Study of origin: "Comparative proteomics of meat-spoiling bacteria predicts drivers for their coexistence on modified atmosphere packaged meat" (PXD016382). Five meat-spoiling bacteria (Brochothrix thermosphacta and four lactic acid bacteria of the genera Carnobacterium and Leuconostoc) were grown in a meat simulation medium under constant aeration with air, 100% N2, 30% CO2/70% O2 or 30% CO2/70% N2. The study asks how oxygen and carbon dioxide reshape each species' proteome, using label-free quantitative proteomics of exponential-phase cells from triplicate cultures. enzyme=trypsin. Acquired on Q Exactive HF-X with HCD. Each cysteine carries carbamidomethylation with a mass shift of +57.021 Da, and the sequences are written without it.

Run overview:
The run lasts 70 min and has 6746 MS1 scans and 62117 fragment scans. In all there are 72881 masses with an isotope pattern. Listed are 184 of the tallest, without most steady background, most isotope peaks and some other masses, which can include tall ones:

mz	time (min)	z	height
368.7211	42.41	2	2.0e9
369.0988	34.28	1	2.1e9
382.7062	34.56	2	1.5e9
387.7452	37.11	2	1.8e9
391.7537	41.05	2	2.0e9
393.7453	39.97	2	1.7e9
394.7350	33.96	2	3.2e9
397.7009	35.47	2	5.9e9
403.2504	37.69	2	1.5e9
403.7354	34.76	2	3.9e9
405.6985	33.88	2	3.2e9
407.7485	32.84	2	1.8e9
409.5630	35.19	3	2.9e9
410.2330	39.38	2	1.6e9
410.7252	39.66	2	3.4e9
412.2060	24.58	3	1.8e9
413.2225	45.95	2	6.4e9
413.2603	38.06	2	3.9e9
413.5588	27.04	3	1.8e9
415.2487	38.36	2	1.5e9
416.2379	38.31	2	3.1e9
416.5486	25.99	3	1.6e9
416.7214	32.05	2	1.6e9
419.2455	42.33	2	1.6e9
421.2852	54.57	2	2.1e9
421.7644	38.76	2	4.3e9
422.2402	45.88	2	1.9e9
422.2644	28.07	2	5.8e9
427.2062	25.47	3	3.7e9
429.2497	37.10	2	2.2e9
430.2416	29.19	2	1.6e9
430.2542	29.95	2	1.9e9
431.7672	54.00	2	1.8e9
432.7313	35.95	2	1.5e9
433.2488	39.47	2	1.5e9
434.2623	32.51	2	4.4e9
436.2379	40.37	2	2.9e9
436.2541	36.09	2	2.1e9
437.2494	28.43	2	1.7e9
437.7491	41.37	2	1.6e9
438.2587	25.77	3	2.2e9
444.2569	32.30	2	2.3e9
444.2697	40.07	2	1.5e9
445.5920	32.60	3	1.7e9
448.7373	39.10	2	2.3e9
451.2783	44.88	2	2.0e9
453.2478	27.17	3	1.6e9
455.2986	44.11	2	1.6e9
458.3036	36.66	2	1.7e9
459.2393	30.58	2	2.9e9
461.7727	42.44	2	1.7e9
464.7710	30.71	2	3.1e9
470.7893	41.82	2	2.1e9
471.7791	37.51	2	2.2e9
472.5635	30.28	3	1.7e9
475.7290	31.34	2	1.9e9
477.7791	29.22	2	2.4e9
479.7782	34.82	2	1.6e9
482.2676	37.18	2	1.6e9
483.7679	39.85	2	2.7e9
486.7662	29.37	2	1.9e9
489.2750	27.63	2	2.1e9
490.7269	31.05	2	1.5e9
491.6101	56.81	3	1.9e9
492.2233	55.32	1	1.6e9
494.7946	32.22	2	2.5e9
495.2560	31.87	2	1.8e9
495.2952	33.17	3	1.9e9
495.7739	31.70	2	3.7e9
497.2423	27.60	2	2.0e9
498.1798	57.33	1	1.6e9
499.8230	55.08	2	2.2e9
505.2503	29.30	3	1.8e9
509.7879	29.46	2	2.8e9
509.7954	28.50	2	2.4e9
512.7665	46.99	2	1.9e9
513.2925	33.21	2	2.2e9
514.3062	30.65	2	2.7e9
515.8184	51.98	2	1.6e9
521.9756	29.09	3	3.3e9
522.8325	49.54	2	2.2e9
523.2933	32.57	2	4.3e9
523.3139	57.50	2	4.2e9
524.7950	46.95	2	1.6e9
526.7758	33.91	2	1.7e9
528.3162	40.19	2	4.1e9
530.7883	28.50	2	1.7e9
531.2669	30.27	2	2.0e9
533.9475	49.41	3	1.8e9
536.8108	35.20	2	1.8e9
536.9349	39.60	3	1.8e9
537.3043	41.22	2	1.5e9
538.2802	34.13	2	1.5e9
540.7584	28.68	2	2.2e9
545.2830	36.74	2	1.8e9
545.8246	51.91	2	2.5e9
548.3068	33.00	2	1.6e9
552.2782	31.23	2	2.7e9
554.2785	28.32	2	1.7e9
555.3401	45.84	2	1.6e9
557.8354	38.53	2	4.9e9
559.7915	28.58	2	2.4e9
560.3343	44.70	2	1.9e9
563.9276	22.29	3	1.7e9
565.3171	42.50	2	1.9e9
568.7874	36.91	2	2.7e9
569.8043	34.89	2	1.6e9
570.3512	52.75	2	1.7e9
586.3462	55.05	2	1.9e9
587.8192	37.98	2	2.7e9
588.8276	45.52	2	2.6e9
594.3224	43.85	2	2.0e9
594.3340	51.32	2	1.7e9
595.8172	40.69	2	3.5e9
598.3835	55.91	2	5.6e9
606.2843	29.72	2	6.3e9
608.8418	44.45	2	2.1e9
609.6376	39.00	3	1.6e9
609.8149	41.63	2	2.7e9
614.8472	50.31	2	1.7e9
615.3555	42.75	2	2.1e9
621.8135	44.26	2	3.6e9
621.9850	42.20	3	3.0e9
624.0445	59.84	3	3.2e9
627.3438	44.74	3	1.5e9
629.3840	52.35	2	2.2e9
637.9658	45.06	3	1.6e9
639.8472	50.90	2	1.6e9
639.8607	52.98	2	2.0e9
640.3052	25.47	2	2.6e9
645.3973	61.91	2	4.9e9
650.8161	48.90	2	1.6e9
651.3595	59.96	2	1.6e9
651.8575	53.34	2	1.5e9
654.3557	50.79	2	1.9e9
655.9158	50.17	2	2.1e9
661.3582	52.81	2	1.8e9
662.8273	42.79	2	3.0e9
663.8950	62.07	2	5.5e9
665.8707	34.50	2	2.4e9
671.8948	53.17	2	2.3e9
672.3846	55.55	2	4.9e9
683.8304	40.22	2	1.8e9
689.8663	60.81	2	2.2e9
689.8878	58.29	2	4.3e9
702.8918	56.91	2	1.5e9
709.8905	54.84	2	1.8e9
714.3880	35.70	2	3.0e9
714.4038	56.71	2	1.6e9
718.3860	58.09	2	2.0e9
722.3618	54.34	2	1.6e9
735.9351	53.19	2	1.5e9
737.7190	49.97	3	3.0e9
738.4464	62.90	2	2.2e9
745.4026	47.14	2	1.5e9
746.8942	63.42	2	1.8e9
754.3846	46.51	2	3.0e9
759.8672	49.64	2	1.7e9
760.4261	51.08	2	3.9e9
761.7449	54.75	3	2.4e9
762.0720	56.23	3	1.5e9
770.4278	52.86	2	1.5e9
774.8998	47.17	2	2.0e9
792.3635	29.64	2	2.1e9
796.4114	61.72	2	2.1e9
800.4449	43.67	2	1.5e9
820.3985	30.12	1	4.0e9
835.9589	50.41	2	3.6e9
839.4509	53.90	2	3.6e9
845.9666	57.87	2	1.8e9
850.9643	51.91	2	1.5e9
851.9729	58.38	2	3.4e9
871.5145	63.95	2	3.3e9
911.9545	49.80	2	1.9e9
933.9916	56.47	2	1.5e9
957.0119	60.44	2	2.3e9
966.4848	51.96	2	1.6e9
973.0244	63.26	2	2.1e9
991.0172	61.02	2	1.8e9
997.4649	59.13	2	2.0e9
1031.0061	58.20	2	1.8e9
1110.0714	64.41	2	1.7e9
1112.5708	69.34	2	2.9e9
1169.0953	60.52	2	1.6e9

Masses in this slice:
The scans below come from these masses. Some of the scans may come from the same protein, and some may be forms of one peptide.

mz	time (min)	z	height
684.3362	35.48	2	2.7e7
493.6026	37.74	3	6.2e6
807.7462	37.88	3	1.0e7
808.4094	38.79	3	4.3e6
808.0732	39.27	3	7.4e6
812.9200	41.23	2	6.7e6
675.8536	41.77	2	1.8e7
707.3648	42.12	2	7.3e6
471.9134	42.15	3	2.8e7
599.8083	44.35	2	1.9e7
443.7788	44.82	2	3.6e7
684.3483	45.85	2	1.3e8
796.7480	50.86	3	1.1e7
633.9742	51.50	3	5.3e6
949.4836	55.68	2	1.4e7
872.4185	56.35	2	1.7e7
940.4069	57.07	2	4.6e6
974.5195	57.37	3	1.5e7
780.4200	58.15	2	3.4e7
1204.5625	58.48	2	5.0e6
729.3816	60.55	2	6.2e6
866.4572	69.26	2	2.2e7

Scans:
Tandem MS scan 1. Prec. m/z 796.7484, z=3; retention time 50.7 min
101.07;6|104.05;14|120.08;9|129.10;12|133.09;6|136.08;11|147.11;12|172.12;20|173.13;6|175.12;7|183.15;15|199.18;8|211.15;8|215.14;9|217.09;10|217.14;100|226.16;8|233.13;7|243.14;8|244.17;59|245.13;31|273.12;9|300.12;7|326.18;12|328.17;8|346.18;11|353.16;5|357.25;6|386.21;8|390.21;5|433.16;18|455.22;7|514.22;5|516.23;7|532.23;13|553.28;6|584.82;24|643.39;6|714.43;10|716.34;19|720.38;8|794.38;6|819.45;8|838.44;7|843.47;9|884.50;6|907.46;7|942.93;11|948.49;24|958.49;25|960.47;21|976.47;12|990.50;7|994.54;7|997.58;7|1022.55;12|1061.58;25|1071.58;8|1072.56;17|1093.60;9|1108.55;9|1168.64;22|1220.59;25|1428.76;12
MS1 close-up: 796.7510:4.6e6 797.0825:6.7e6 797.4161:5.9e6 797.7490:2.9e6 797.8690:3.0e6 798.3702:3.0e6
Identified fragments: {"y1 +K": 147.11, "y2 +P": 244.17, "y3 +I": 357.25, "y6 +NAT": 643.39, "y7 +A": 714.43, "y8 +E": 843.47, "y9 +D": 958.49, "y10 +L": 1071.58, "y11 +P": 1168.64, "y11^2+": 584.82, "y13 +PY": 1428.76, "y19^2+": 1072.56, "b2 +MI": 245.13, "b3 +T": 346.18, "b8": 960.47, "b10 +PY": 1220.59, "y1-18": 129.10, "y2-18": 226.16, "b3-18": 328.17, "b7-18^2+": 390.21, "a2": 217.14, "int PL-28": 183.15, "int PL": 211.15, "int IT": 215.14, "int PLD": 326.18, "int TNH": 353.16, "int PLDE": 455.22, "int TNHY": 516.23, "Imm-M": 104.05, "Imm-Y": 136.08}
Proposed peptide: MITVTNHYPYPLDEANATIPK 0.99
Source protein: Glycerol phosphate lipoteichoic acid synthase (CKN69_07970, A0A7Z8CY93)

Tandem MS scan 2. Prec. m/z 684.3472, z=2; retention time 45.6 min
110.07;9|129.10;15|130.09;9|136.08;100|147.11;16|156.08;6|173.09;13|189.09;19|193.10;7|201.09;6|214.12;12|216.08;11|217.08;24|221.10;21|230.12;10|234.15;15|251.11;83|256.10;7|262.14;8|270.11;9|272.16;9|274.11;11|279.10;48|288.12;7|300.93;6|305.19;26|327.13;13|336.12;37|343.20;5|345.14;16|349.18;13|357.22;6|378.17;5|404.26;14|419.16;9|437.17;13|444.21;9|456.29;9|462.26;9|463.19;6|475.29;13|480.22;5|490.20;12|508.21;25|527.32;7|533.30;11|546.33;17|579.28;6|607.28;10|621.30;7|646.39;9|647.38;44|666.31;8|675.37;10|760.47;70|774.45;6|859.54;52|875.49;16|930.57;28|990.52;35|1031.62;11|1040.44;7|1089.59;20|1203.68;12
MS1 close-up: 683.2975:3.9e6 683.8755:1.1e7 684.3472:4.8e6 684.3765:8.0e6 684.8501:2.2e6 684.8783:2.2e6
Identified fragments: {"y1 +K": 147.11, "y2 +D": 262.14, "y3 +S": 349.18, "y4 +L": 462.26, "y5 +A": 533.30, "y6 +L": 646.39, "y7 +Q": 774.45, "y8 +T": 875.49, "y9 +D": 990.52, "y10 +V": 1089.59, "b2 +DY": 279.10, "b3 +V": 378.17, "y1-18": 129.10, "y1-17": 130.09, "a2": 251.11, "int ALS": 272.16, "int DTQ-18": 327.13, "int TQL": 343.20, "int DTQ": 345.14, "int VDTQ": 444.21, "Imm-Y": 136.08}
Proposed peptide: DYVDTQLALSDK 0.99
Source protein: Glycerol phosphate lipoteichoic acid synthase (CKN69_07970, A0A7Z8CY93)
Likely interfering peptide: YGDTAVLTAAVASK, 2+, precursor 683.87. Ions: b2 221.10, y2 234.15, y3 305.19, b3 336.12, y4 404.26, b4 437.17, y5 475.29, b5 508.21, y6 546.33, b6 607.28, y7 647.38, y8 760.47, y9 859.54, y10 930.57, y11 1031.62, y13 1203.68

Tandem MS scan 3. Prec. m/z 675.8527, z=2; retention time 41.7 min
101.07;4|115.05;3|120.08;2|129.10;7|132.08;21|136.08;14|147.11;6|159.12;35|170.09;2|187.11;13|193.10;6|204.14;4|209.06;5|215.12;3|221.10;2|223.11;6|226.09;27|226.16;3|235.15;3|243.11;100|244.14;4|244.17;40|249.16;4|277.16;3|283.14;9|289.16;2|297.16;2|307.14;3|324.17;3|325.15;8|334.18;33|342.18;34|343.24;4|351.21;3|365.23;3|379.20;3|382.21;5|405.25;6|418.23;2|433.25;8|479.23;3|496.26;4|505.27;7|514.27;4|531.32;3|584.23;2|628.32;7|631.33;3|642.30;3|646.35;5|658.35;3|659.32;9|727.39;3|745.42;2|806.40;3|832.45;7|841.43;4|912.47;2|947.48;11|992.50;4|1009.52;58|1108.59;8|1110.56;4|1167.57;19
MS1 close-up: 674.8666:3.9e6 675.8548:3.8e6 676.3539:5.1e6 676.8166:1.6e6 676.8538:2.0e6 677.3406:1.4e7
Identified fragments: {"y1 +K": 147.11, "y2 +G": 204.14, "y3 +F": 351.21, "y4 +Y": 514.27, "y5 +N": 628.32, "y6 +V": 727.39, "y7 +N": 841.43, "y8 +A": 912.47, "y9 +P": 1009.52, "y9^2+": 505.27, "y10 +V": 1108.59, "b2 +NQ": 243.11, "b3 +V": 342.18, "y1-18": 129.10, "y2-17": 187.11, "y3-17": 334.18, "y4-18": 496.26, "y9-17": 992.50, "b2-17": 226.09, "b3-18": 324.17, "b3-17": 325.15, "a2": 215.12, "int PAN": 283.14, "int VPAN": 382.21, "int PANVNY": 659.32, "Imm-Q": 101.07, "Imm-F": 120.08, "Imm-Y": 136.08}
Proposed peptide: NQVPANVNYFGK 0.99
Source protein: Glycerol phosphate lipoteichoic acid synthase (CKN69_07970, A0A7Z8CY93)

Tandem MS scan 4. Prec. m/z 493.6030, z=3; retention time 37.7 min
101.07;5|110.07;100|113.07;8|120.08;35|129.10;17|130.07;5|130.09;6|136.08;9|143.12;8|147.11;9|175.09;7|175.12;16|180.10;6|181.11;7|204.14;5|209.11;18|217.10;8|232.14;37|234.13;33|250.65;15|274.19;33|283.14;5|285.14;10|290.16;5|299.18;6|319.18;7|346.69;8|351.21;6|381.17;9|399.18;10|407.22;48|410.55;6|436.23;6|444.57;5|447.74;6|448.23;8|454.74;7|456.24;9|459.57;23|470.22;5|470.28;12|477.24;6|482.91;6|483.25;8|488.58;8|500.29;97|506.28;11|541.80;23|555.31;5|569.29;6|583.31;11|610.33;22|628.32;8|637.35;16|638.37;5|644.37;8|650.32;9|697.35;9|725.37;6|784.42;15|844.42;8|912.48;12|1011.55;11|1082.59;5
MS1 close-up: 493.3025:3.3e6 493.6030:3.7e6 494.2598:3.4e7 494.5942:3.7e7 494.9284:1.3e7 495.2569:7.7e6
Compared with scan 3, this peptide measures about 128.10 Da heavier. Shared peaks include scan 3's y1, y2, y3 and y5. Shifted by that mass: scan 3's b3 to 470.28 (b4 here).
Identified fragments: {"y1 +K": 147.11, "y2 +G": 204.14, "y3 +F": 351.21, "y5 +NY": 628.32, "b4": 470.28, "b6 +PA": 638.37, "y1-18": 129.10, "y1-17": 130.09, "b2-18^2+": 113.07, "Imm-Q": 101.07, "Imm-F": 120.08, "Imm-Y": 136.08}
Proposed peptide: KNQVPANVNYFGK 0.90
Source protein: Glycerol phosphate lipoteichoic acid synthase (CKN69_07970, A0A7Z8CY93)
Likely interfering peptide: NFHAVQFHPEVR, 3+, precursor 494.26. Ions: y1 175.12, y2 274.19, b3 399.18, b4 470.22, y4 500.29, b5 569.29, y5 637.35, b6 697.35, y6 784.42, b7 844.42, y7 912.48, y8 1011.55, y9 1082.59

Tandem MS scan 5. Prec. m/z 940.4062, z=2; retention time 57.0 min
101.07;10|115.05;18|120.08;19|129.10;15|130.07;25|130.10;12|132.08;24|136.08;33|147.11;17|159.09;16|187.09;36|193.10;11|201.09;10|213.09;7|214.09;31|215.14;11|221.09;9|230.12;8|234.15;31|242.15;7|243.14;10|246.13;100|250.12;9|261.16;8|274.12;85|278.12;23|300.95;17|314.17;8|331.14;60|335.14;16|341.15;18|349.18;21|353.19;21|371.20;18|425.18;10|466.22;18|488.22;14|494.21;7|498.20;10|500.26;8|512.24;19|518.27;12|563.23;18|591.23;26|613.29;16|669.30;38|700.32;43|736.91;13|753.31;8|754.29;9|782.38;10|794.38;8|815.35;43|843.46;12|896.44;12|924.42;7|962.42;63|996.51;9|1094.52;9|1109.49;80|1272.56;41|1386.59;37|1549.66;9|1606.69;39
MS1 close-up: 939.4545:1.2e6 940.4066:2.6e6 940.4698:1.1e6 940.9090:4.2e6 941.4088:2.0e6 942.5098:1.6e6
Identified fragments: {"y1 +K": 147.11, "y2 +S": 234.15, "y3 +D": 349.18, "y4 +Y": 512.24, "y5 +T": 613.29, "y6 +S": 700.32, "y7 +D": 815.35, "y8 +F": 962.42, "y9 +F": 1109.49, "y10 +Y": 1272.56, "y11 +N": 1386.59, "y12 +Y": 1549.66, "y13 +G": 1606.69, "b2 +SW": 274.12, "b3 +G": 331.14, "b4 +Y": 494.21, "y1-18": 129.10, "b5-17": 591.23, "b6-18": 753.31, "b6-17": 754.29, "a2": 246.13, "a4": 466.22, "int GY-28": 193.10, "int GY": 221.09, "int YN-28": 250.12, "int YN": 278.12, "int GYN": 335.14, "int NYF": 425.18, "int GYNY": 498.20, "Imm-F": 120.08, "Imm-Y": 136.08, "Imm-W": 159.09}
Proposed peptide: SWGYNYFFDSTYDSK 0.99
Source protein: Glycerol phosphate lipoteichoic acid synthase (CKN69_07970, A0A7Z8CY93)

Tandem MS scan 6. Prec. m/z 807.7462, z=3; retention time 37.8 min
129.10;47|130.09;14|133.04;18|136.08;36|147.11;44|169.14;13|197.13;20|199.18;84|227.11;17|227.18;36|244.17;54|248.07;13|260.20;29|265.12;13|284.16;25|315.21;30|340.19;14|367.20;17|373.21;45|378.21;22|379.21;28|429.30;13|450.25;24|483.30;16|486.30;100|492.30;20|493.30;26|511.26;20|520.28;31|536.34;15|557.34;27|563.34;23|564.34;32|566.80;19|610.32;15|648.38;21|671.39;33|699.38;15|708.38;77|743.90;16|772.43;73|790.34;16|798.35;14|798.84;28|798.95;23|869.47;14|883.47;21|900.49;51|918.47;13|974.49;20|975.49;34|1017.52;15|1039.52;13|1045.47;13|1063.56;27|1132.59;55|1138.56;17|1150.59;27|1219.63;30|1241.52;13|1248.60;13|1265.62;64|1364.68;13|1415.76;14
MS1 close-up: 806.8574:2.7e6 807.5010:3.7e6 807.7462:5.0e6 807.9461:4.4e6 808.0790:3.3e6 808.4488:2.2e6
Identified fragments: {"y1 +K": 147.11, "y2 +L": 260.20, "y4 +PE": 486.30, "y5 +A": 557.34, "y6 +N": 671.39, "y7 +T": 772.43, "y8 +Q": 900.49, "y9 +Y": 1063.56, "y10 +S": 1150.59, "y11 +D": 1265.62, "y12 +V": 1364.68, "b2 +LI": 227.18, "b7^2+": 378.21, "y1-18": 129.10, "y1-17": 130.09, "y8-17": 883.47, "y11-17": 1248.60, "b5-17^2+": 284.16, "b10-18": 1039.52, "a2": 199.18, "int PE": 227.11, "int PEL": 340.19, "Imm-Y": 136.08}
Proposed peptide: LIDKNNGNSTVDSYQTNAPELK 0.99
Source protein: Glycerol phosphate lipoteichoic acid synthase (CKN69_07970, A0A7Z8CY93)

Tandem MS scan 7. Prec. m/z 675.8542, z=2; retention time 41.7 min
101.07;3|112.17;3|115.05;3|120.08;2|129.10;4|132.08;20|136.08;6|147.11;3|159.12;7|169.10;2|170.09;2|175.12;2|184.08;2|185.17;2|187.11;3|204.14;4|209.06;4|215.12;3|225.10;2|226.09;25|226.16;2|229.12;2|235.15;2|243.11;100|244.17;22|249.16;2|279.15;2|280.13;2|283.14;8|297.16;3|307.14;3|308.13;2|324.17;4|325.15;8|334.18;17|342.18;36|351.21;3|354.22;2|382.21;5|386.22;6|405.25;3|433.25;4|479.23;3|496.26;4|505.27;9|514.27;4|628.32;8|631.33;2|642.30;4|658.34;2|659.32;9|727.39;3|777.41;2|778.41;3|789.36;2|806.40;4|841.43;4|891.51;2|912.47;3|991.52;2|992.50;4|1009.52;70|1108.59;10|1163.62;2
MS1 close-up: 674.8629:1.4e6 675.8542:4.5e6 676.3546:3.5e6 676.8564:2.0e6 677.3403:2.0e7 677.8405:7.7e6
The same precursor as scan 3 and at about the same time. Shared peaks include that scan's y4, y5, y6, y7, y8, y9, y9^2+ and y10.
Identified fragments: {"y1 +K": 147.11, "y2 +G": 204.14, "y3 +F": 351.21, "y4 +Y": 514.27, "y5 +N": 628.32, "y6 +V": 727.39, "y7 +N": 841.43, "y8 +A": 912.47, "y9 +P": 1009.52, "y9^2+": 505.27, "y10 +V": 1108.59, "b2 +NQ": 243.11, "b3 +V": 342.18, "y1-18": 129.10, "y2-17": 187.11, "y3-17": 334.18, "y4-18": 496.26, "y9-17": 992.50, "b2-18": 225.10, "b2-17": 226.09, "b3-18": 324.17, "b3-17": 325.15, "a2": 215.12, "int PA": 169.10, "int PAN": 283.14, "int VPAN": 382.21, "int PANVNY": 659.32, "Imm-Q": 101.07, "Imm-F": 120.08, "Imm-Y": 136.08}
Proposed peptide: NQVPANVNYFGK 0.99
Source protein: Glycerol phosphate lipoteichoic acid synthase (CKN69_07970, A0A7Z8CY93)

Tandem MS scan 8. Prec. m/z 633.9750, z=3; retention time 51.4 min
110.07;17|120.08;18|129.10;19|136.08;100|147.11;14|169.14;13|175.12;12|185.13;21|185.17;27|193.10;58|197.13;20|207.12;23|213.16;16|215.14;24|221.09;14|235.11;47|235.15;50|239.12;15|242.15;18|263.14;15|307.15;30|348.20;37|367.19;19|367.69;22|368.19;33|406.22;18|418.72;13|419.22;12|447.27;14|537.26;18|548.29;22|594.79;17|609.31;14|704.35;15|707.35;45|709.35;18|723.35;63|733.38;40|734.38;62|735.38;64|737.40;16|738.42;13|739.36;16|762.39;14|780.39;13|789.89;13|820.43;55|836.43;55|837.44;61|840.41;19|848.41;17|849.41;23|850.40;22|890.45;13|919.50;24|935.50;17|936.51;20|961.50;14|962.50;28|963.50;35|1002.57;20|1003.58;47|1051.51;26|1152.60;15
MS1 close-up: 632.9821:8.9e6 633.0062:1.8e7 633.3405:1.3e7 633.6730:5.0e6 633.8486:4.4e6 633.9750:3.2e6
Identified fragments: {"y1 +R": 175.12, "y5": 709.35, "y6 +A": 780.39, "y9 +GDV": 1051.51, "y10^2+ +H": 594.79, "y13^2+ +AAF": 739.36, "y14^2+ +T": 789.89, "y15^2+ +T": 840.41, "b2 +GY": 221.09, "a2": 193.10, "Imm-H": 110.07, "Imm-F": 120.08, "Imm-Y": 136.08}
Proposed peptide: GYTTAAFHGDVASFWNR 0.99
Source protein: Glycerol phosphate lipoteichoic acid synthase (CKN69_07970, A0A7Z8CY93)
Likely interfering peptide: THQLENIVIDPVMVCK, 3+, precursor 632.67. Ions: y1 147.11, b2 239.12, y2 307.15, y3 406.22, y4 537.26, b5 609.31, b6 723.35, y6 733.38, b7 836.43, y7 848.41, b8 935.50, y8 961.50

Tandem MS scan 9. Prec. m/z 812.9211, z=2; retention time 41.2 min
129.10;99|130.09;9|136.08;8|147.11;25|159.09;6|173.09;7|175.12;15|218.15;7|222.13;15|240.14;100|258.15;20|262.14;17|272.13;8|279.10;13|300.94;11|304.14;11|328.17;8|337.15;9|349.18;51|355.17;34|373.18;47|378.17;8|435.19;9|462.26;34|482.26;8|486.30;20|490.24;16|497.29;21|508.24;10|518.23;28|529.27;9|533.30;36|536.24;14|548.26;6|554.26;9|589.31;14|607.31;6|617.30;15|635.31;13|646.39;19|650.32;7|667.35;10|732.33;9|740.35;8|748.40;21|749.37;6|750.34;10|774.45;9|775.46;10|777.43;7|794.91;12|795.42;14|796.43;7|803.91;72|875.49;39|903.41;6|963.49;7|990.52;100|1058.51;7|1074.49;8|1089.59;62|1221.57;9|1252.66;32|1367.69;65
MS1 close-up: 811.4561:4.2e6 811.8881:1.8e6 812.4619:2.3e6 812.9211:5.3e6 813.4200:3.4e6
Relative to scan 2, this peptide measures about 257.15 Da heavier. Shared peaks include that scan's y3, y4, y5, y6, y7, y8, y9 and y10. Shifted by that mass: scan 2's b2 to 536.24 (b4 here), b3 to 635.31 (b5 here).
Identified fragments: {"y1 +K": 147.11, "y2 +D": 262.14, "y3 +S": 349.18, "y4 +L": 462.26, "y5 +A": 533.30, "y6 +L": 646.39, "y7 +Q": 774.45, "y8 +T": 875.49, "y9 +D": 990.52, "y10 +V": 1089.59, "y11 +Y": 1252.66, "y12 +D": 1367.69, "y13^2+ +K": 748.40, "b2 +EK": 258.15, "b3 +D": 373.18, "b4 +Y": 536.24, "b5 +V": 635.31, "b6 +D": 750.34, "y1-18": 129.10, "y1-17": 130.09, "b2-18": 240.14, "b3-18": 355.17, "b4-18": 518.23, "b5-18": 617.30, "b6-18": 732.33, "a4": 508.24, "a5": 607.31, "precursor-18^2+": 803.91, "int DY": 279.10, "int DYV": 378.17, "Imm-Y": 136.08}
Proposed peptide: EKDYVDTQLALSDK 0.99
Source protein: Glycerol phosphate lipoteichoic acid synthase (CKN69_07970, A0A7Z8CY93)

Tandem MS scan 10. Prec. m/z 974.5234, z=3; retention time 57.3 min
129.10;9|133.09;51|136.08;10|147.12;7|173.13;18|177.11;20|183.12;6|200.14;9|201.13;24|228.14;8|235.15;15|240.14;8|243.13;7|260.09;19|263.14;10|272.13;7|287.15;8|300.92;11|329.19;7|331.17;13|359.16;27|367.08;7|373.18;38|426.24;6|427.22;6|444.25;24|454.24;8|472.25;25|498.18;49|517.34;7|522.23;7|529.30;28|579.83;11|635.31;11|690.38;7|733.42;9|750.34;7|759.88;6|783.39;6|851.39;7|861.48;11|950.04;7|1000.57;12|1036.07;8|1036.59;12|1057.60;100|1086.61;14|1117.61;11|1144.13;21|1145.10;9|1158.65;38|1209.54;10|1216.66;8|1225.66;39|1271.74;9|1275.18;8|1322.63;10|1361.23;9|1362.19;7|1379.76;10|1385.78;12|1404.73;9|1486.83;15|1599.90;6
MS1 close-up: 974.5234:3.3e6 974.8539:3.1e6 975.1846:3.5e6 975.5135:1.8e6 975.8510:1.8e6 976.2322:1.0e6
Identified fragments: {"y1 +K": 147.12, "y4 +ELK": 517.34, "y6 +TD": 733.42, "y7 +Q": 861.48, "y9 +PV": 1057.60, "y9^2+": 529.30, "y10 +T": 1158.65, "y10^2+": 579.83, "y11 +L": 1271.74, "y12 +N": 1385.78, "y13 +T": 1486.83, "y14 +L": 1599.90, "y17^2+ +GEL": 950.04, "y18^2+ +T": 1000.57, "y19^2+ +A": 1036.07, "y20^2+ +T": 1086.61, "y21^2+ +D": 1144.13, "y22^2+ +Y": 1225.66, "y23^2+ +V": 1275.18, "y26^2+ +SGD": 1404.73, "b2 +LS": 201.13, "b4 +GD": 373.18, "b5 +V": 472.25, "b6 +Y": 635.31, "b7 +D": 750.34, "b8 +T": 851.39, "b12": 1209.54, "b13 +L": 1322.63, "y1-18": 129.10, "y22-18^2+": 1216.66, "b2-18": 183.12, "b3-18": 240.14, "b5-18": 454.24, "a2": 173.13, "a5": 444.25, "int NL-28": 200.14, "int NL": 228.14, "int VY-28": 235.15, "int SGD": 260.09, "int VY": 263.14, "int GDV": 272.13, "int LTN": 329.19, "int TATG": 331.17, "int SGDV": 359.16, "int NLTP": 426.24, "Imm-Y": 136.08}
Proposed peptide: LSGDVYDTATGELLTNLTPVQTDELKK 0.90
Source protein: Glycerol phosphate lipoteichoic acid synthase (CKN69_07970, A0A7Z8CY93)

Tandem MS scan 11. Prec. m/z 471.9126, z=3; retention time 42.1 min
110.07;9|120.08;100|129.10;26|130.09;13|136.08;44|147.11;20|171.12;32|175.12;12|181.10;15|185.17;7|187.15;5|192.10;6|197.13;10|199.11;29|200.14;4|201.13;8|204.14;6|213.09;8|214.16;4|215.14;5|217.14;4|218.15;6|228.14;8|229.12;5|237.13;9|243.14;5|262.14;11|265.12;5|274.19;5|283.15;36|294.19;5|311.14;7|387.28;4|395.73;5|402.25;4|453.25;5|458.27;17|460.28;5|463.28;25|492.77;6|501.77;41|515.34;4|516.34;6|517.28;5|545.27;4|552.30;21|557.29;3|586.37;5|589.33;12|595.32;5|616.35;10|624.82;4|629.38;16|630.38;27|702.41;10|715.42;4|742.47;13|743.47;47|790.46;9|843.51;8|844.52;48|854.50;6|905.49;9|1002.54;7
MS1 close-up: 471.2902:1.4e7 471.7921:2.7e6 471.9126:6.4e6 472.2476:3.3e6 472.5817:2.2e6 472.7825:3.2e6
Identified fragments: {"y1 +K": 147.11, "y2 +D": 262.14, "y4 +PV": 458.27, "y5 +K": 586.37, "y7 +GF": 790.46, "y7^2+": 395.73, "y8 +D": 905.49, "y8^2+": 453.25, "y9 +P": 1002.54, "y9^2+": 501.77, "y10^2+ +T": 552.30, "b2 +FY": 311.14, "y1-18": 129.10, "y1-17": 130.09, "y6-18": 715.42, "y9-18^2+": 492.77, "y11-18^2+": 624.82, "a2": 283.15, "int PV": 197.13, "int PD": 213.09, "int YT-28": 237.13, "int YT": 265.12, "Imm-F": 120.08, "Imm-Y": 136.08}
Proposed peptide: FYTPDGFKPVDK 0.99
Source protein: Glycerol phosphate lipoteichoic acid synthase (CKN69_07970, A0A7Z8CY93)
Likely interfering peptide: PTINQLVR, 2+, precursor 470.79. Ions: y1 175.12, b2 199.11, y2 274.19, y3 387.28, y4 515.34, y5 629.38, y6 742.47

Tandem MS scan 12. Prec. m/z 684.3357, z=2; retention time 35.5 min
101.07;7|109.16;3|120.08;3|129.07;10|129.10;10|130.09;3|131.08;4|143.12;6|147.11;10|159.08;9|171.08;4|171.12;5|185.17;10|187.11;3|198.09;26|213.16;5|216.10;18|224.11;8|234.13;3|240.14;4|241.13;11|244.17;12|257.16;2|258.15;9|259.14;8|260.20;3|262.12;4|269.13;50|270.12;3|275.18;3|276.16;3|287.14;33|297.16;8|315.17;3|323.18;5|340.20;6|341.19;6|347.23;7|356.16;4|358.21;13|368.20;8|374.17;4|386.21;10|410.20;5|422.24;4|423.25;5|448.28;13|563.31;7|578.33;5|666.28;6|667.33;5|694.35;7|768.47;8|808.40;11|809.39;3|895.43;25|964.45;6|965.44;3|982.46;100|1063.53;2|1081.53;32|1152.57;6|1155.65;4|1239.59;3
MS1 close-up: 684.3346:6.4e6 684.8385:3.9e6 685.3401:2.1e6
Identified fragments: {"y1 +K": 147.11, "y2 +L": 260.20, "y3 +S": 347.23, "y4 +T": 448.28, "y5 +D": 563.31, "y6 +M": 694.35, "y7 +N": 808.40, "y8 +S": 895.43, "y9 +S": 982.46, "y10 +V": 1081.53, "y11 +A": 1152.57, "b2 +GA": 129.07, "b3 +S": 216.10, "b4 +A": 287.14, "b5 +V": 386.21, "y1-18": 129.10, "y1-17": 130.09, "y9-18": 964.45, "y9-17": 965.44, "y10-18": 1063.53, "b3-18": 198.09, "b4-18": 269.13, "b5-18": 368.20, "a2": 101.07, "a4": 259.14, "a5": 358.21, "int AS-28": 131.08, "int AV-28": 143.12, "int AS": 159.08, "int AV": 171.12, "int VS": 187.11, "int SAV-18": 240.14, "int SAV": 258.15}
Proposed peptide: GASAVSSNMDTSLK 0.99
Source protein: Glycerol phosphate lipoteichoic acid synthase (CKN69_07970, A0A7Z8CY93)

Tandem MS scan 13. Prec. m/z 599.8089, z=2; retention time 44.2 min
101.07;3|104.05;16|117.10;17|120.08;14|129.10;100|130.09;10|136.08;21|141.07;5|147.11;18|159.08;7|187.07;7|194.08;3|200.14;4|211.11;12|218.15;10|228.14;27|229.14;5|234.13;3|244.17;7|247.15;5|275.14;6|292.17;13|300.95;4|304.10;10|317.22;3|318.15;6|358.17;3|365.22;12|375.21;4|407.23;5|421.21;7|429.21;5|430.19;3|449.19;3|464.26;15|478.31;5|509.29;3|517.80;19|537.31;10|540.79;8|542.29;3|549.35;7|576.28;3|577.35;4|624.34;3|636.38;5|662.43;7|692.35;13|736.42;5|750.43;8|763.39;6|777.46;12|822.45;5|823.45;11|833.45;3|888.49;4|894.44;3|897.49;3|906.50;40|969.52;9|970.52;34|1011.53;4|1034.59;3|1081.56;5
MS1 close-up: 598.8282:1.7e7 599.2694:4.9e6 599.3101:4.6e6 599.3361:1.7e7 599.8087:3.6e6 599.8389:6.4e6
Identified fragments: {"y1 +K": 147.11, "y3 +GL": 317.22, "y5 +GY": 537.31, "y6 +V": 636.38, "y7 +N": 750.43, "y8 +F": 897.49, "y9 +N": 1011.53, "b2 +GE": 187.07, "y1-18": 129.10, "y1-17": 130.09, "a2": 159.08, "Imm-F": 120.08, "Imm-Y": 136.08}
Proposed peptide: GENFNVGYGLK with an M+1 precursor 0.98
Source protein: Glycerol phosphate lipoteichoic acid synthase (CKN69_07970, A0A7Z8CY93)

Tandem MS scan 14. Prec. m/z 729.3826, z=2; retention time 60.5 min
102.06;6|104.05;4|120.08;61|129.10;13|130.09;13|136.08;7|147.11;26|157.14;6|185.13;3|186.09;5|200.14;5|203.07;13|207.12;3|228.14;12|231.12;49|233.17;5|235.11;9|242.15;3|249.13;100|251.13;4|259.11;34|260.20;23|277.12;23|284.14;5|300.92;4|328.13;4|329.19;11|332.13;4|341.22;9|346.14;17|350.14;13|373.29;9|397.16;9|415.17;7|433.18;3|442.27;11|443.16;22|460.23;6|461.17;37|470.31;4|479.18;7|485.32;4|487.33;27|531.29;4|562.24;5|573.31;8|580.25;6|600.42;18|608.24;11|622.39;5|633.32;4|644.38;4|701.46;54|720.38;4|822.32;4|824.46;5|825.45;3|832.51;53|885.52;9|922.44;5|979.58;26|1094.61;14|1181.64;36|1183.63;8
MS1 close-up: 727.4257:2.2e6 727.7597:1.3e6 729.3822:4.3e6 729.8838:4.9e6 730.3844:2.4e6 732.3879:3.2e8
Identified fragments: {"y1 +K": 147.11, "y2 +I": 260.20, "y3 +I": 373.29, "y4 +N": 487.33, "y5 +I": 600.42, "y6 +T": 701.46, "y7 +M": 832.51, "y8 +F": 979.58, "y9 +D": 1094.61, "y10 +S": 1181.64, "b2 +EF": 277.12, "b4 +SD": 479.18, "y1-18": 129.10, "y1-17": 130.09, "y4-17": 470.31, "b2-18": 259.11, "b3-18": 346.14, "b4-18": 461.17, "b5-18": 608.24, "a1": 102.06, "a2": 249.13, "int IN-28": 200.14, "int SD": 203.07, "int FS-28": 207.12, "int IN": 228.14, "int FS": 235.11, "int TIN": 329.19, "int FSD-18": 332.13, "int INI": 341.22, "int FSD": 350.14, "int TINI": 442.27, "int MTIN": 460.23, "Imm-M": 104.05, "Imm-F": 120.08}
Proposed peptide: EFSDFMTINIIK 0.99
Source protein: Glycerol phosphate lipoteichoic acid synthase (CKN69_07970, A0A7Z8CY93)

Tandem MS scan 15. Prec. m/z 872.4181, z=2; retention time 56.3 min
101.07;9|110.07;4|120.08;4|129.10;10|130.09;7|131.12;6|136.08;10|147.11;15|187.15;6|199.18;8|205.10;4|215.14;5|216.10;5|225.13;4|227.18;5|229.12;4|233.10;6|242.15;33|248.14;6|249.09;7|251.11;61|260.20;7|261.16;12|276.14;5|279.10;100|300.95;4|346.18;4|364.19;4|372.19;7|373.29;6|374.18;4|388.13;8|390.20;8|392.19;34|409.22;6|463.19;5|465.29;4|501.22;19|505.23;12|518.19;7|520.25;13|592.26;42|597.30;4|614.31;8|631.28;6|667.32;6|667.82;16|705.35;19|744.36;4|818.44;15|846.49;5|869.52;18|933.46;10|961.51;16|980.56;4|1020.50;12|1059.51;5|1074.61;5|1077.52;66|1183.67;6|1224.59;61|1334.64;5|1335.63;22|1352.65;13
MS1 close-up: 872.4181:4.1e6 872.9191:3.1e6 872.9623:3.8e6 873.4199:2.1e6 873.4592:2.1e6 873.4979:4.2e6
Identified fragments: {"y1 +K": 147.11, "y2 +N": 261.16, "y3 +E": 390.20, "y4 +D": 505.23, "y5 +S": 592.26, "y6 +L": 705.35, "y7 +L": 818.44, "y8 +D": 933.46, "y9 +S": 1020.50, "y10 +G": 1077.52, "y11 +F": 1224.59, "y12 +Q": 1352.65, "b2 +DY": 279.10, "b3 +I": 392.19, "b4 +Q": 520.25, "b5 +F": 667.32, "y1-18": 129.10, "y1-17": 130.09, "y3-18": 372.19, "y10-18": 1059.51, "y12-18": 1334.64, "y12-17": 1335.63, "y12-18^2+": 667.82, "b3-18": 374.18, "a2": 251.11, "a3": 364.19, "int LL-28": 199.18, "int LL": 227.18, "int DL": 229.12, "int IQ": 242.15, "int QF-28": 248.14, "int QF": 276.14, "Imm-Q": 101.07, "Imm-F": 120.08, "Imm-Y": 136.08}
Proposed peptide: DYIQFGSDLLSDENK 0.99
Source protein: Glycerol phosphate lipoteichoic acid synthase (CKN69_07970, A0A7Z8CY93)

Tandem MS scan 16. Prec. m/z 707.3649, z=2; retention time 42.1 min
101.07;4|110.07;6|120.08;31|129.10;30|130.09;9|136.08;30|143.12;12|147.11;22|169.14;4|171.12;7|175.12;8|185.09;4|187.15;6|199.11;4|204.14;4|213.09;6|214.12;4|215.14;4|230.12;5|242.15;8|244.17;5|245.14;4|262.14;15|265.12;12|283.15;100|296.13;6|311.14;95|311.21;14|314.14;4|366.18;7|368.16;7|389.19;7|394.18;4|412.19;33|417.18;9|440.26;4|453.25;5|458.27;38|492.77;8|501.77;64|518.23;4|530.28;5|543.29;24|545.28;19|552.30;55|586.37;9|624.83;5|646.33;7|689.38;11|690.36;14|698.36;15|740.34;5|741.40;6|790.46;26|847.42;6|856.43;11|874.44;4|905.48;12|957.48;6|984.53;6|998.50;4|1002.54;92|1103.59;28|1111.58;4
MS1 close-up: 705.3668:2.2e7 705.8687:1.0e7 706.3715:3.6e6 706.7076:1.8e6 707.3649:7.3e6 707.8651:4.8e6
The same neutral mass as scan 11, in a different charge state and at about the same time. Recurring here: that scan's y4, y5, y7, y8, y8^2+, y9, y9^2+ and y10^2+.
Identified fragments: {"y1 +K": 147.11, "y2 +D": 262.14, "y4 +PV": 458.27, "y5 +K": 586.37, "y7 +GF": 790.46, "y8 +D": 905.48, "y8^2+": 453.25, "y9 +P": 1002.54, "y9^2+": 501.77, "y10 +T": 1103.59, "y10^2+": 552.30, "b2 +FY": 311.14, "b3 +T": 412.19, "y1-18": 129.10, "y1-17": 130.09, "y4-18": 440.26, "y9-18": 984.53, "y9-18^2+": 492.77, "y10-18^2+": 543.29, "y11-18^2+": 624.83, "b3-18": 394.18, "a2": 283.15, "precursor-18^2+": 698.36, "int TP-28": 171.12, "int PD-28": 185.09, "int TP": 199.11, "int PD": 213.09, "int YT": 265.12, "int TPD-18": 296.13, "int TPD": 314.14, "int PDGF": 417.18, "int PDGFK": 545.28, "Imm-F": 120.08, "Imm-Y": 136.08}
Proposed peptide: FYTPDGFKPVDK 0.99
Source protein: Glycerol phosphate lipoteichoic acid synthase (CKN69_07970, A0A7Z8CY93)

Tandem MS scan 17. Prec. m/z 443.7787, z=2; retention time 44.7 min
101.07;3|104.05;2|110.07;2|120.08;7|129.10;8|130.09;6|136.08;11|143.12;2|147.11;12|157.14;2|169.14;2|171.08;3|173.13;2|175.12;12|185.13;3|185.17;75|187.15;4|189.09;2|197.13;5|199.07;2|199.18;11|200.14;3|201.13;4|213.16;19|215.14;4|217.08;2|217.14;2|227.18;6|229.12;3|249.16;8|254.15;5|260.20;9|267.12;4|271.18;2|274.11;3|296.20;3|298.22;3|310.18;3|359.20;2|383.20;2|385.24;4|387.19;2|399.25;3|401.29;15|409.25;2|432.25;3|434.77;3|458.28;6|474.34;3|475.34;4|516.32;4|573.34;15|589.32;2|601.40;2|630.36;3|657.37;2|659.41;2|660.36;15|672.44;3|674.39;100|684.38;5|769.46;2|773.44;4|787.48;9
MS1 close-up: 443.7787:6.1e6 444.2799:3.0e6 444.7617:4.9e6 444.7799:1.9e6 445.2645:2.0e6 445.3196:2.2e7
Identified fragments: {"y1 +R": 175.12, "y3 +LL": 401.29, "y4 +D": 516.32, "y5 +G": 573.34, "y6 +T": 674.39, "y7 +I": 787.48, "b2 +VI": 213.16, "y2-17": 271.18, "y6-17": 657.37, "y7-18": 769.46, "y7-18^2+": 385.24, "b3-18": 296.20, "a2": 185.17, "precursor-18^2+": 434.77, "int IT-28": 187.15, "int IT-18": 197.13, "int DL-28": 201.13, "int IT": 215.14, "int DL": 229.12, "int TGD": 274.11, "int ITGD": 387.19}
Proposed peptide: VITGDLLR 0.99
Source protein: Glycerol phosphate lipoteichoic acid synthase (CKN69_07970, A0A7Z8CY93)
Likely interfering peptide: ILAMPSVR, 2+, precursor 443.77. Ions: b2 227.18, b3 298.22, y4 458.28, y5 589.32, y6 660.36, y7 773.44

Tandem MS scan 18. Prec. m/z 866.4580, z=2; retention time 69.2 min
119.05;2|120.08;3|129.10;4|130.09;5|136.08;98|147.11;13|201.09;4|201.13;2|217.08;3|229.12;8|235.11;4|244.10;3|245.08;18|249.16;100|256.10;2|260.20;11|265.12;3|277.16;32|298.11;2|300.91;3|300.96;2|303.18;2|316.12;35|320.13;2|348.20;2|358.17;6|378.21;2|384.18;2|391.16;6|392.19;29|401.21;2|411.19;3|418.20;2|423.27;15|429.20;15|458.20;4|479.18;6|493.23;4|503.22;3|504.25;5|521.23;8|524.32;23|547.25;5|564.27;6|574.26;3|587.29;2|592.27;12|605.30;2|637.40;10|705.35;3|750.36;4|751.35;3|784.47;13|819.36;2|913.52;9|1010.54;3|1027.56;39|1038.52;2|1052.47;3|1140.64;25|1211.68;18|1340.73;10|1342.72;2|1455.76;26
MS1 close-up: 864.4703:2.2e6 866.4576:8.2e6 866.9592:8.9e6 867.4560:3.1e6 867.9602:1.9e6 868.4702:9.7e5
Identified fragments: {"y1 +K": 147.11, "y2 +L": 260.20, "y3 +Y": 423.27, "y4 +T": 524.32, "y5 +L": 637.40, "y6 +F": 784.47, "y7 +E": 913.52, "y8 +N": 1027.56, "y9 +I": 1140.64, "y10 +A": 1211.68, "y11 +E": 1340.73, "y12 +D": 1455.76, "b2 +YL": 277.16, "b3 +D": 392.19, "b4 +E": 521.23, "b5 +A": 592.27, "b6 +I": 705.35, "y1-18": 129.10, "y1-17": 130.09, "y8-17": 1010.54, "b4-18": 503.22, "b5-18": 574.26, "a2": 249.16, "a4": 493.23, "a5": 564.27, "int EA": 201.09, "int LD-28": 201.13, "int DE-28": 217.08, "int LD": 229.12, "int NE": 244.10, "int DE": 245.08, "int TY": 265.12, "int DEA-18": 298.11, "int DEA": 316.12, "int LDE": 358.17, "int LTY": 378.21, "int NEF": 391.16, "int LDEA": 429.20, "int INEF": 504.25, "Imm-F": 120.08, "Imm-Y": 136.08}
Proposed peptide: YLDEAINEFLTYLK 0.99
Source protein: Glycerol phosphate lipoteichoic acid synthase (CKN69_07970, A0A7Z8CY93)

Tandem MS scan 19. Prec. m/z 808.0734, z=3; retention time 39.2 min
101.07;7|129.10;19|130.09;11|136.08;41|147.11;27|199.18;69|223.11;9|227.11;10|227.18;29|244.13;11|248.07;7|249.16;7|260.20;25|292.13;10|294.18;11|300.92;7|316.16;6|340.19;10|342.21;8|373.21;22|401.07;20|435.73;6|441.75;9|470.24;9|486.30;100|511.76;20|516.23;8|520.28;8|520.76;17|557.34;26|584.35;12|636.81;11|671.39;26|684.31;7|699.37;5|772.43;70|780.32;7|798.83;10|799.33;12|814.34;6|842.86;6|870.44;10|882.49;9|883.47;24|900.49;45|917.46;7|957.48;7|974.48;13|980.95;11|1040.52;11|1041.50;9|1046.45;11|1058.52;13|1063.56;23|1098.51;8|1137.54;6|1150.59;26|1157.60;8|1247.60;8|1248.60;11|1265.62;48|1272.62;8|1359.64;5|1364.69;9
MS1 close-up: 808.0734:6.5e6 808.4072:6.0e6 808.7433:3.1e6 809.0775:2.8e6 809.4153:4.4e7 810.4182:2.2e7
Relative to scan 6, this peptide measures about 0.98 Da heavier. Recurring here: that scan's y5, y6, y7, y8, y9, y10, y11 and y12.
Identified fragments: {"y1 +K": 147.11, "y2 +L": 260.20, "y4 +PE": 486.30, "y5 +A": 557.34, "y6 +N": 671.39, "y7 +T": 772.43, "y8 +Q": 900.49, "y9 +Y": 1063.56, "y10 +S": 1150.59, "y11 +D": 1265.62, "y12 +V": 1364.69, "y20^2+": 1098.51, "b2 +LI": 227.18, "b3 +D": 342.21, "b5 +KN": 584.35, "b6 +N(+0.98)": 699.37, "b8 +GN": 870.44, "b8^2+": 435.73, "b9 +S": 957.48, "b10 +T": 1058.52, "b11 +V": 1157.60, "b12 +D": 1272.62, "b12^2+": 636.81, "y1-18": 129.10, "y1-17": 130.09, "y8-18": 882.49, "y8-17": 883.47, "y8-18^2+": 441.75, "y11-18": 1247.60, "y11-17": 1248.60, "b9-18^2+": 470.24, "b10-18": 1040.52, "b10-17": 1041.50, "b10-18^2+": 520.76, "a2": 199.18, "int PE": 227.11, "int DK": 244.13, "int YQ": 292.13, "int TVD": 316.16, "int PEL": 340.19, "Imm-Q": 101.07, "Imm-Y": 136.08}
Proposed peptide: LIDKNN(+0.98)GNSTVDSYQTNAPELK 0.95
Source protein: Glycerol phosphate lipoteichoic acid synthase (CKN69_07970, A0A7Z8CY93)

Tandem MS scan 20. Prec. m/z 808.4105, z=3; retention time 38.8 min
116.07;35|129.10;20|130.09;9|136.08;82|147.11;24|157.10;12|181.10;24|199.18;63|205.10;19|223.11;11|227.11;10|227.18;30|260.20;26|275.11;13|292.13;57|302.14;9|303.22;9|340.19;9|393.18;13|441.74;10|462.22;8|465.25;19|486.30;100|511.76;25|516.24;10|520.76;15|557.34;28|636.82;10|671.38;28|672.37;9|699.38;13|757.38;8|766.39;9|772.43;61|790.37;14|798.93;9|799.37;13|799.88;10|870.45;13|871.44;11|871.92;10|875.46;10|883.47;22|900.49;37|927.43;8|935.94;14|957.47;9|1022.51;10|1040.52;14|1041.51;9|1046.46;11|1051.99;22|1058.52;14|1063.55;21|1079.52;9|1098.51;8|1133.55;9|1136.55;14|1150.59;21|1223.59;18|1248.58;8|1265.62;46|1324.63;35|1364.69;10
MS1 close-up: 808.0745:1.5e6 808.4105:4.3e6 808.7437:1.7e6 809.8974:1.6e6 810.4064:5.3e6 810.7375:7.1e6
Identified fragments: {"y1 +K": 147.11, "y2 +L": 260.20, "y4 +PE": 486.30, "y5 +A": 557.34, "y6 +N": 671.38, "y7 +T": 772.43, "y8 +Q": 900.49, "y9 +Y": 1063.55, "y10 +S": 1150.59, "y11 +D": 1265.62, "y12 +V": 1364.69, "b2 +LI": 227.18, "b6": 699.38, "b8 +GN": 870.45, "b9 +S": 957.47, "b10 +T": 1058.52, "b12^2+ +VD": 636.82, "y1-18": 129.10, "y1-17": 130.09, "y8-17": 883.47, "y8-18^2+": 441.74, "y11-17": 1248.58, "b10-18": 1040.52, "b10-17": 1041.51, "b10-18^2+": 520.76, "a2": 199.18, "int PE": 227.11, "int YQ": 292.13, "int VDS": 302.14, "int PEL": 340.19, "int YQT": 393.18, "Imm-Y": 136.08}
Proposed peptide: LIDKNN(+0.98)GNSTVDSYQTNAPELK with an M+1 precursor 0.80; LIDKN(+0.98)NGNSTVDSYQTNAPELK with an M+1 precursor 0.10
Source protein: Glycerol phosphate lipoteichoic acid synthase (CKN69_07970, A0A7Z8CY93)

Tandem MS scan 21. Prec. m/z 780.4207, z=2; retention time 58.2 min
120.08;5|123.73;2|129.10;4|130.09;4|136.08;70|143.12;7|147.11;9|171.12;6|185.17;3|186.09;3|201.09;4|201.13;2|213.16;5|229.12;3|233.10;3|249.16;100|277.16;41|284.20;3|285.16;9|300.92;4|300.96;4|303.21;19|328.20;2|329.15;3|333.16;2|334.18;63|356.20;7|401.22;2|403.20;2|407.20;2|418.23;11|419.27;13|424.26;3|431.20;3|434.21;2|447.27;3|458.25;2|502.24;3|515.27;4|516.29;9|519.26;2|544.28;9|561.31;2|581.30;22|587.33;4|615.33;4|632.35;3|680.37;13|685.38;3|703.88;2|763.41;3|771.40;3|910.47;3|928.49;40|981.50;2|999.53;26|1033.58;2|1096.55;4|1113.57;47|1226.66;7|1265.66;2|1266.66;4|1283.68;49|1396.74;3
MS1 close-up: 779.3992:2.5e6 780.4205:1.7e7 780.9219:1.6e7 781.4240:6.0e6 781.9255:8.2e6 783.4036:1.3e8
Identified fragments: {"y1 +K": 147.11, "y3 +GV": 303.21, "y4 +D": 418.23, "y5 +Y": 581.30, "y6 +V": 680.37, "y8 +FT": 928.49, "y9 +A": 999.53, "y10 +N": 1113.57, "y11 +L": 1226.66, "y12 +G": 1283.68, "b2 +YL": 277.16, "b3 +G": 334.18, "b4 +L": 447.27, "b5 +N": 561.31, "b6 +A": 632.35, "y1-18": 129.10, "y1-17": 130.09, "y7-18": 763.41, "y8-18": 910.47, "y10-17": 1096.55, "y12-17": 1266.66, "b5-17": 544.28, "b6-17": 615.33, "a2": 249.16, "int LG-28": 143.12, "int LG": 171.12, "int NA": 186.09, "int TV": 201.13, "int LGL": 284.20, "int GLN": 285.16, "int NAF": 333.16, "int GLNA": 356.20, "int NAFT": 434.21, "Imm-F": 120.08, "Imm-Y": 136.08}
Proposed peptide: YLGLNAFTVYDGVK 0.99
Source protein: Glycerol phosphate lipoteichoic acid synthase (CKN69_07970, A0A7Z8CY93)

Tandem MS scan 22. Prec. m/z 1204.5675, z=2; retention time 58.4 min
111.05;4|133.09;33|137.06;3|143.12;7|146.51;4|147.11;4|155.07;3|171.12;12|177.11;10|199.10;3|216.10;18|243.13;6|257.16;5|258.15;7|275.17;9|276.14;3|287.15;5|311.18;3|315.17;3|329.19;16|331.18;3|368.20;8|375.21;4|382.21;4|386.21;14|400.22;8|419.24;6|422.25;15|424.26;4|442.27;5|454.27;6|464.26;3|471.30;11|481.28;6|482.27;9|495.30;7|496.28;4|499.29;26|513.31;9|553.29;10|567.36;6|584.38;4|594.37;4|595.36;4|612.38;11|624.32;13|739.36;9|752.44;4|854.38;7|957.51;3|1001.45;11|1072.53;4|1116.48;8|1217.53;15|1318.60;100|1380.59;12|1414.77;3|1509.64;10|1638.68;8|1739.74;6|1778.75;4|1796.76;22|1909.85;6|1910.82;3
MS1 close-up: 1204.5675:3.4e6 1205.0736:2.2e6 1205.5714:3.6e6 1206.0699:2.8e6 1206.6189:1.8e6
Identified fragments: {"y1 +K": 147.11, "y2 +Q": 275.17, "y3 +F": 422.25, "y4 +M": 553.29, "y5 +A": 624.32, "y6 +D": 739.36, "y7 +D": 854.38, "y8 +F": 1001.45, "y9 +D": 1116.48, "y10 +T": 1217.53, "y11 +Y": 1380.59, "y12 +E": 1509.64, "y13 +E": 1638.68, "y14 +T": 1739.74, "y15 +G": 1796.76, "y16 +L": 1909.85, "b2 +AV": 171.12, "b3 +S": 258.15, "b4 +Q": 386.21, "b5 +L": 499.29, "b6 +L": 612.38, "y2-18": 257.16, "y15-18": 1778.75, "b4-18": 368.20, "b5-18": 481.28, "b5-17": 482.27, "b6-18": 594.37, "b6-17": 595.36, "b8-18": 752.44, "a2": 143.12, "a5": 471.30, "a6": 584.38, "int SQ": 216.10, "int FQ": 276.14, "int SQL-18": 311.18, "int VSQ": 315.17, "int SQL": 329.19, "int SQLL": 442.27}
Proposed peptide: AVSQLLGTEEYTDFDDAMFQK 0.99
Source protein: Glycerol phosphate lipoteichoic acid synthase (CKN69_07970, A0A7Z8CY93)

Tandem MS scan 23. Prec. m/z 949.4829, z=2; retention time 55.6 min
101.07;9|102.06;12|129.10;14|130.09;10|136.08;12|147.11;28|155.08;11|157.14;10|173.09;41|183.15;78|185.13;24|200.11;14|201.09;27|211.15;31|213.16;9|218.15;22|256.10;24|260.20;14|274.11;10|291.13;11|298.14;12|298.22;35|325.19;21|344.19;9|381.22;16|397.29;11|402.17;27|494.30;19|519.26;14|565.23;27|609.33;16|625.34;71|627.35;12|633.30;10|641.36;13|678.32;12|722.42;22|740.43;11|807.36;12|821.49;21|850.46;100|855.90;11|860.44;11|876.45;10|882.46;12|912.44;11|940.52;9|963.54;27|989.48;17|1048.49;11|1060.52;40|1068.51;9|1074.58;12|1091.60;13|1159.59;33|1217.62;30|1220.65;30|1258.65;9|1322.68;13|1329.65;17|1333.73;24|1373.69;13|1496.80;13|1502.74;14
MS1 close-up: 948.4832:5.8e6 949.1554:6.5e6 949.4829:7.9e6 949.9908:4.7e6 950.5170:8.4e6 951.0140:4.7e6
Identified fragments: {"y1 +K": 147.11, "y2 +A": 218.15, "y3 +Y": 381.22, "y5 +PF": 625.34, "y7 +PQ": 850.46, "y8 +L": 963.54, "y9 +Q": 1091.60, "y10 +E": 1220.65, "y11 +L": 1333.73, "y12 +Y": 1496.80, "b3 +DSA": 274.11, "b4 +Q": 402.17, "b5 +Y": 565.23, "b6 +L": 678.32, "b7 +E": 807.36, "y1-18": 129.10, "y1-17": 130.09, "y9-17": 1074.58, "b3-18": 256.10, "Imm-Q": 101.07, "Imm-E": 102.06, "Imm-Y": 136.08}
Proposed peptide: DSAQYLEQLPQPFYAK 0.99
Source protein: Glycerol phosphate lipoteichoic acid synthase (CKN69_07970, A0A7Z8CY93)

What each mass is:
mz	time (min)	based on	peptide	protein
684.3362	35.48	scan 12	GASAVSSNMDTSLK	Glycerol phosphate lipoteichoic acid synthase (A0A7Z8CY93)
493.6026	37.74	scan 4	KNQVPANVNYFGK	Glycerol phosphate lipoteichoic acid synthase (A0A7Z8CY93)
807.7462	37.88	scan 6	LIDKNNGNSTVDSYQTNAPELK	Glycerol phosphate lipoteichoic acid synthase (A0A7Z8CY93)
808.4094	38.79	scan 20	LIDKNN(+0.98)GNSTVDSYQTNAPELK with an M+1 precursor (uncertain)	Glycerol phosphate lipoteichoic acid synthase (A0A7Z8CY93)
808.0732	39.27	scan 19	LIDKNN(+0.98)GNSTVDSYQTNAPELK	Glycerol phosphate lipoteichoic acid synthase (A0A7Z8CY93)
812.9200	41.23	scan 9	EKDYVDTQLALSDK	Glycerol phosphate lipoteichoic acid synthase (A0A7Z8CY93)
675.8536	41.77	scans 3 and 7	NQVPANVNYFGK	Glycerol phosphate lipoteichoic acid synthase (A0A7Z8CY93)
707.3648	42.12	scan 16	FYTPDGFKPVDK	Glycerol phosphate lipoteichoic acid synthase (A0A7Z8CY93)
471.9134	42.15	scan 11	FYTPDGFKPVDK	Glycerol phosphate lipoteichoic acid synthase (A0A7Z8CY93)
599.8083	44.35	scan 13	GENFNVGYGLK with an M+1 precursor	Glycerol phosphate lipoteichoic acid synthase (A0A7Z8CY93)
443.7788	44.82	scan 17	VITGDLLR	Glycerol phosphate lipoteichoic acid synthase (A0A7Z8CY93)
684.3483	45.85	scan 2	DYVDTQLALSDK	Glycerol phosphate lipoteichoic acid synthase (A0A7Z8CY93)
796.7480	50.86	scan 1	MITVTNHYPYPLDEANATIPK	Glycerol phosphate lipoteichoic acid synthase (A0A7Z8CY93)
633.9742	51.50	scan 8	GYTTAAFHGDVASFWNR	Glycerol phosphate lipoteichoic acid synthase (A0A7Z8CY93)
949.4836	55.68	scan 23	DSAQYLEQLPQPFYAK	Glycerol phosphate lipoteichoic acid synthase (A0A7Z8CY93)
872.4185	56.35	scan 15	DYIQFGSDLLSDENK	Glycerol phosphate lipoteichoic acid synthase (A0A7Z8CY93)
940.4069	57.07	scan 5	SWGYNYFFDSTYDSK	Glycerol phosphate lipoteichoic acid synthase (A0A7Z8CY93)
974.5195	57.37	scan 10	LSGDVYDTATGELLTNLTPVQTDELKK	Glycerol phosphate lipoteichoic acid synthase (A0A7Z8CY93)
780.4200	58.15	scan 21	YLGLNAFTVYDGVK	Glycerol phosphate lipoteichoic acid synthase (A0A7Z8CY93)
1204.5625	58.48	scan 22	AVSQLLGTEEYTDFDDAMFQK	Glycerol phosphate lipoteichoic acid synthase (A0A7Z8CY93)
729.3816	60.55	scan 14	EFSDFMTINIIK	Glycerol phosphate lipoteichoic acid synthase (A0A7Z8CY93)
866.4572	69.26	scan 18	YLDEAINEFLTYLK	Glycerol phosphate lipoteichoic acid synthase (A0A7Z8CY93)

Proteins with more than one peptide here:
- Scans 1, 2, 3, 4, 5, 6, 7, 8, 9, 10, 11, 12, 13, 14, 15, 16, 17, 18, 19, 20, 21, 22 and 23: 19 peptides of Glycerol phosphate lipoteichoic acid synthase (CKN69_07970, A0A7Z8CY93). These scans cover residues 101-126, 202-215, 240-252, 348-364, 370-395, 402-438, 455-468, 494-514, 552-566, 584-644 and 667-688 of its 688 residues.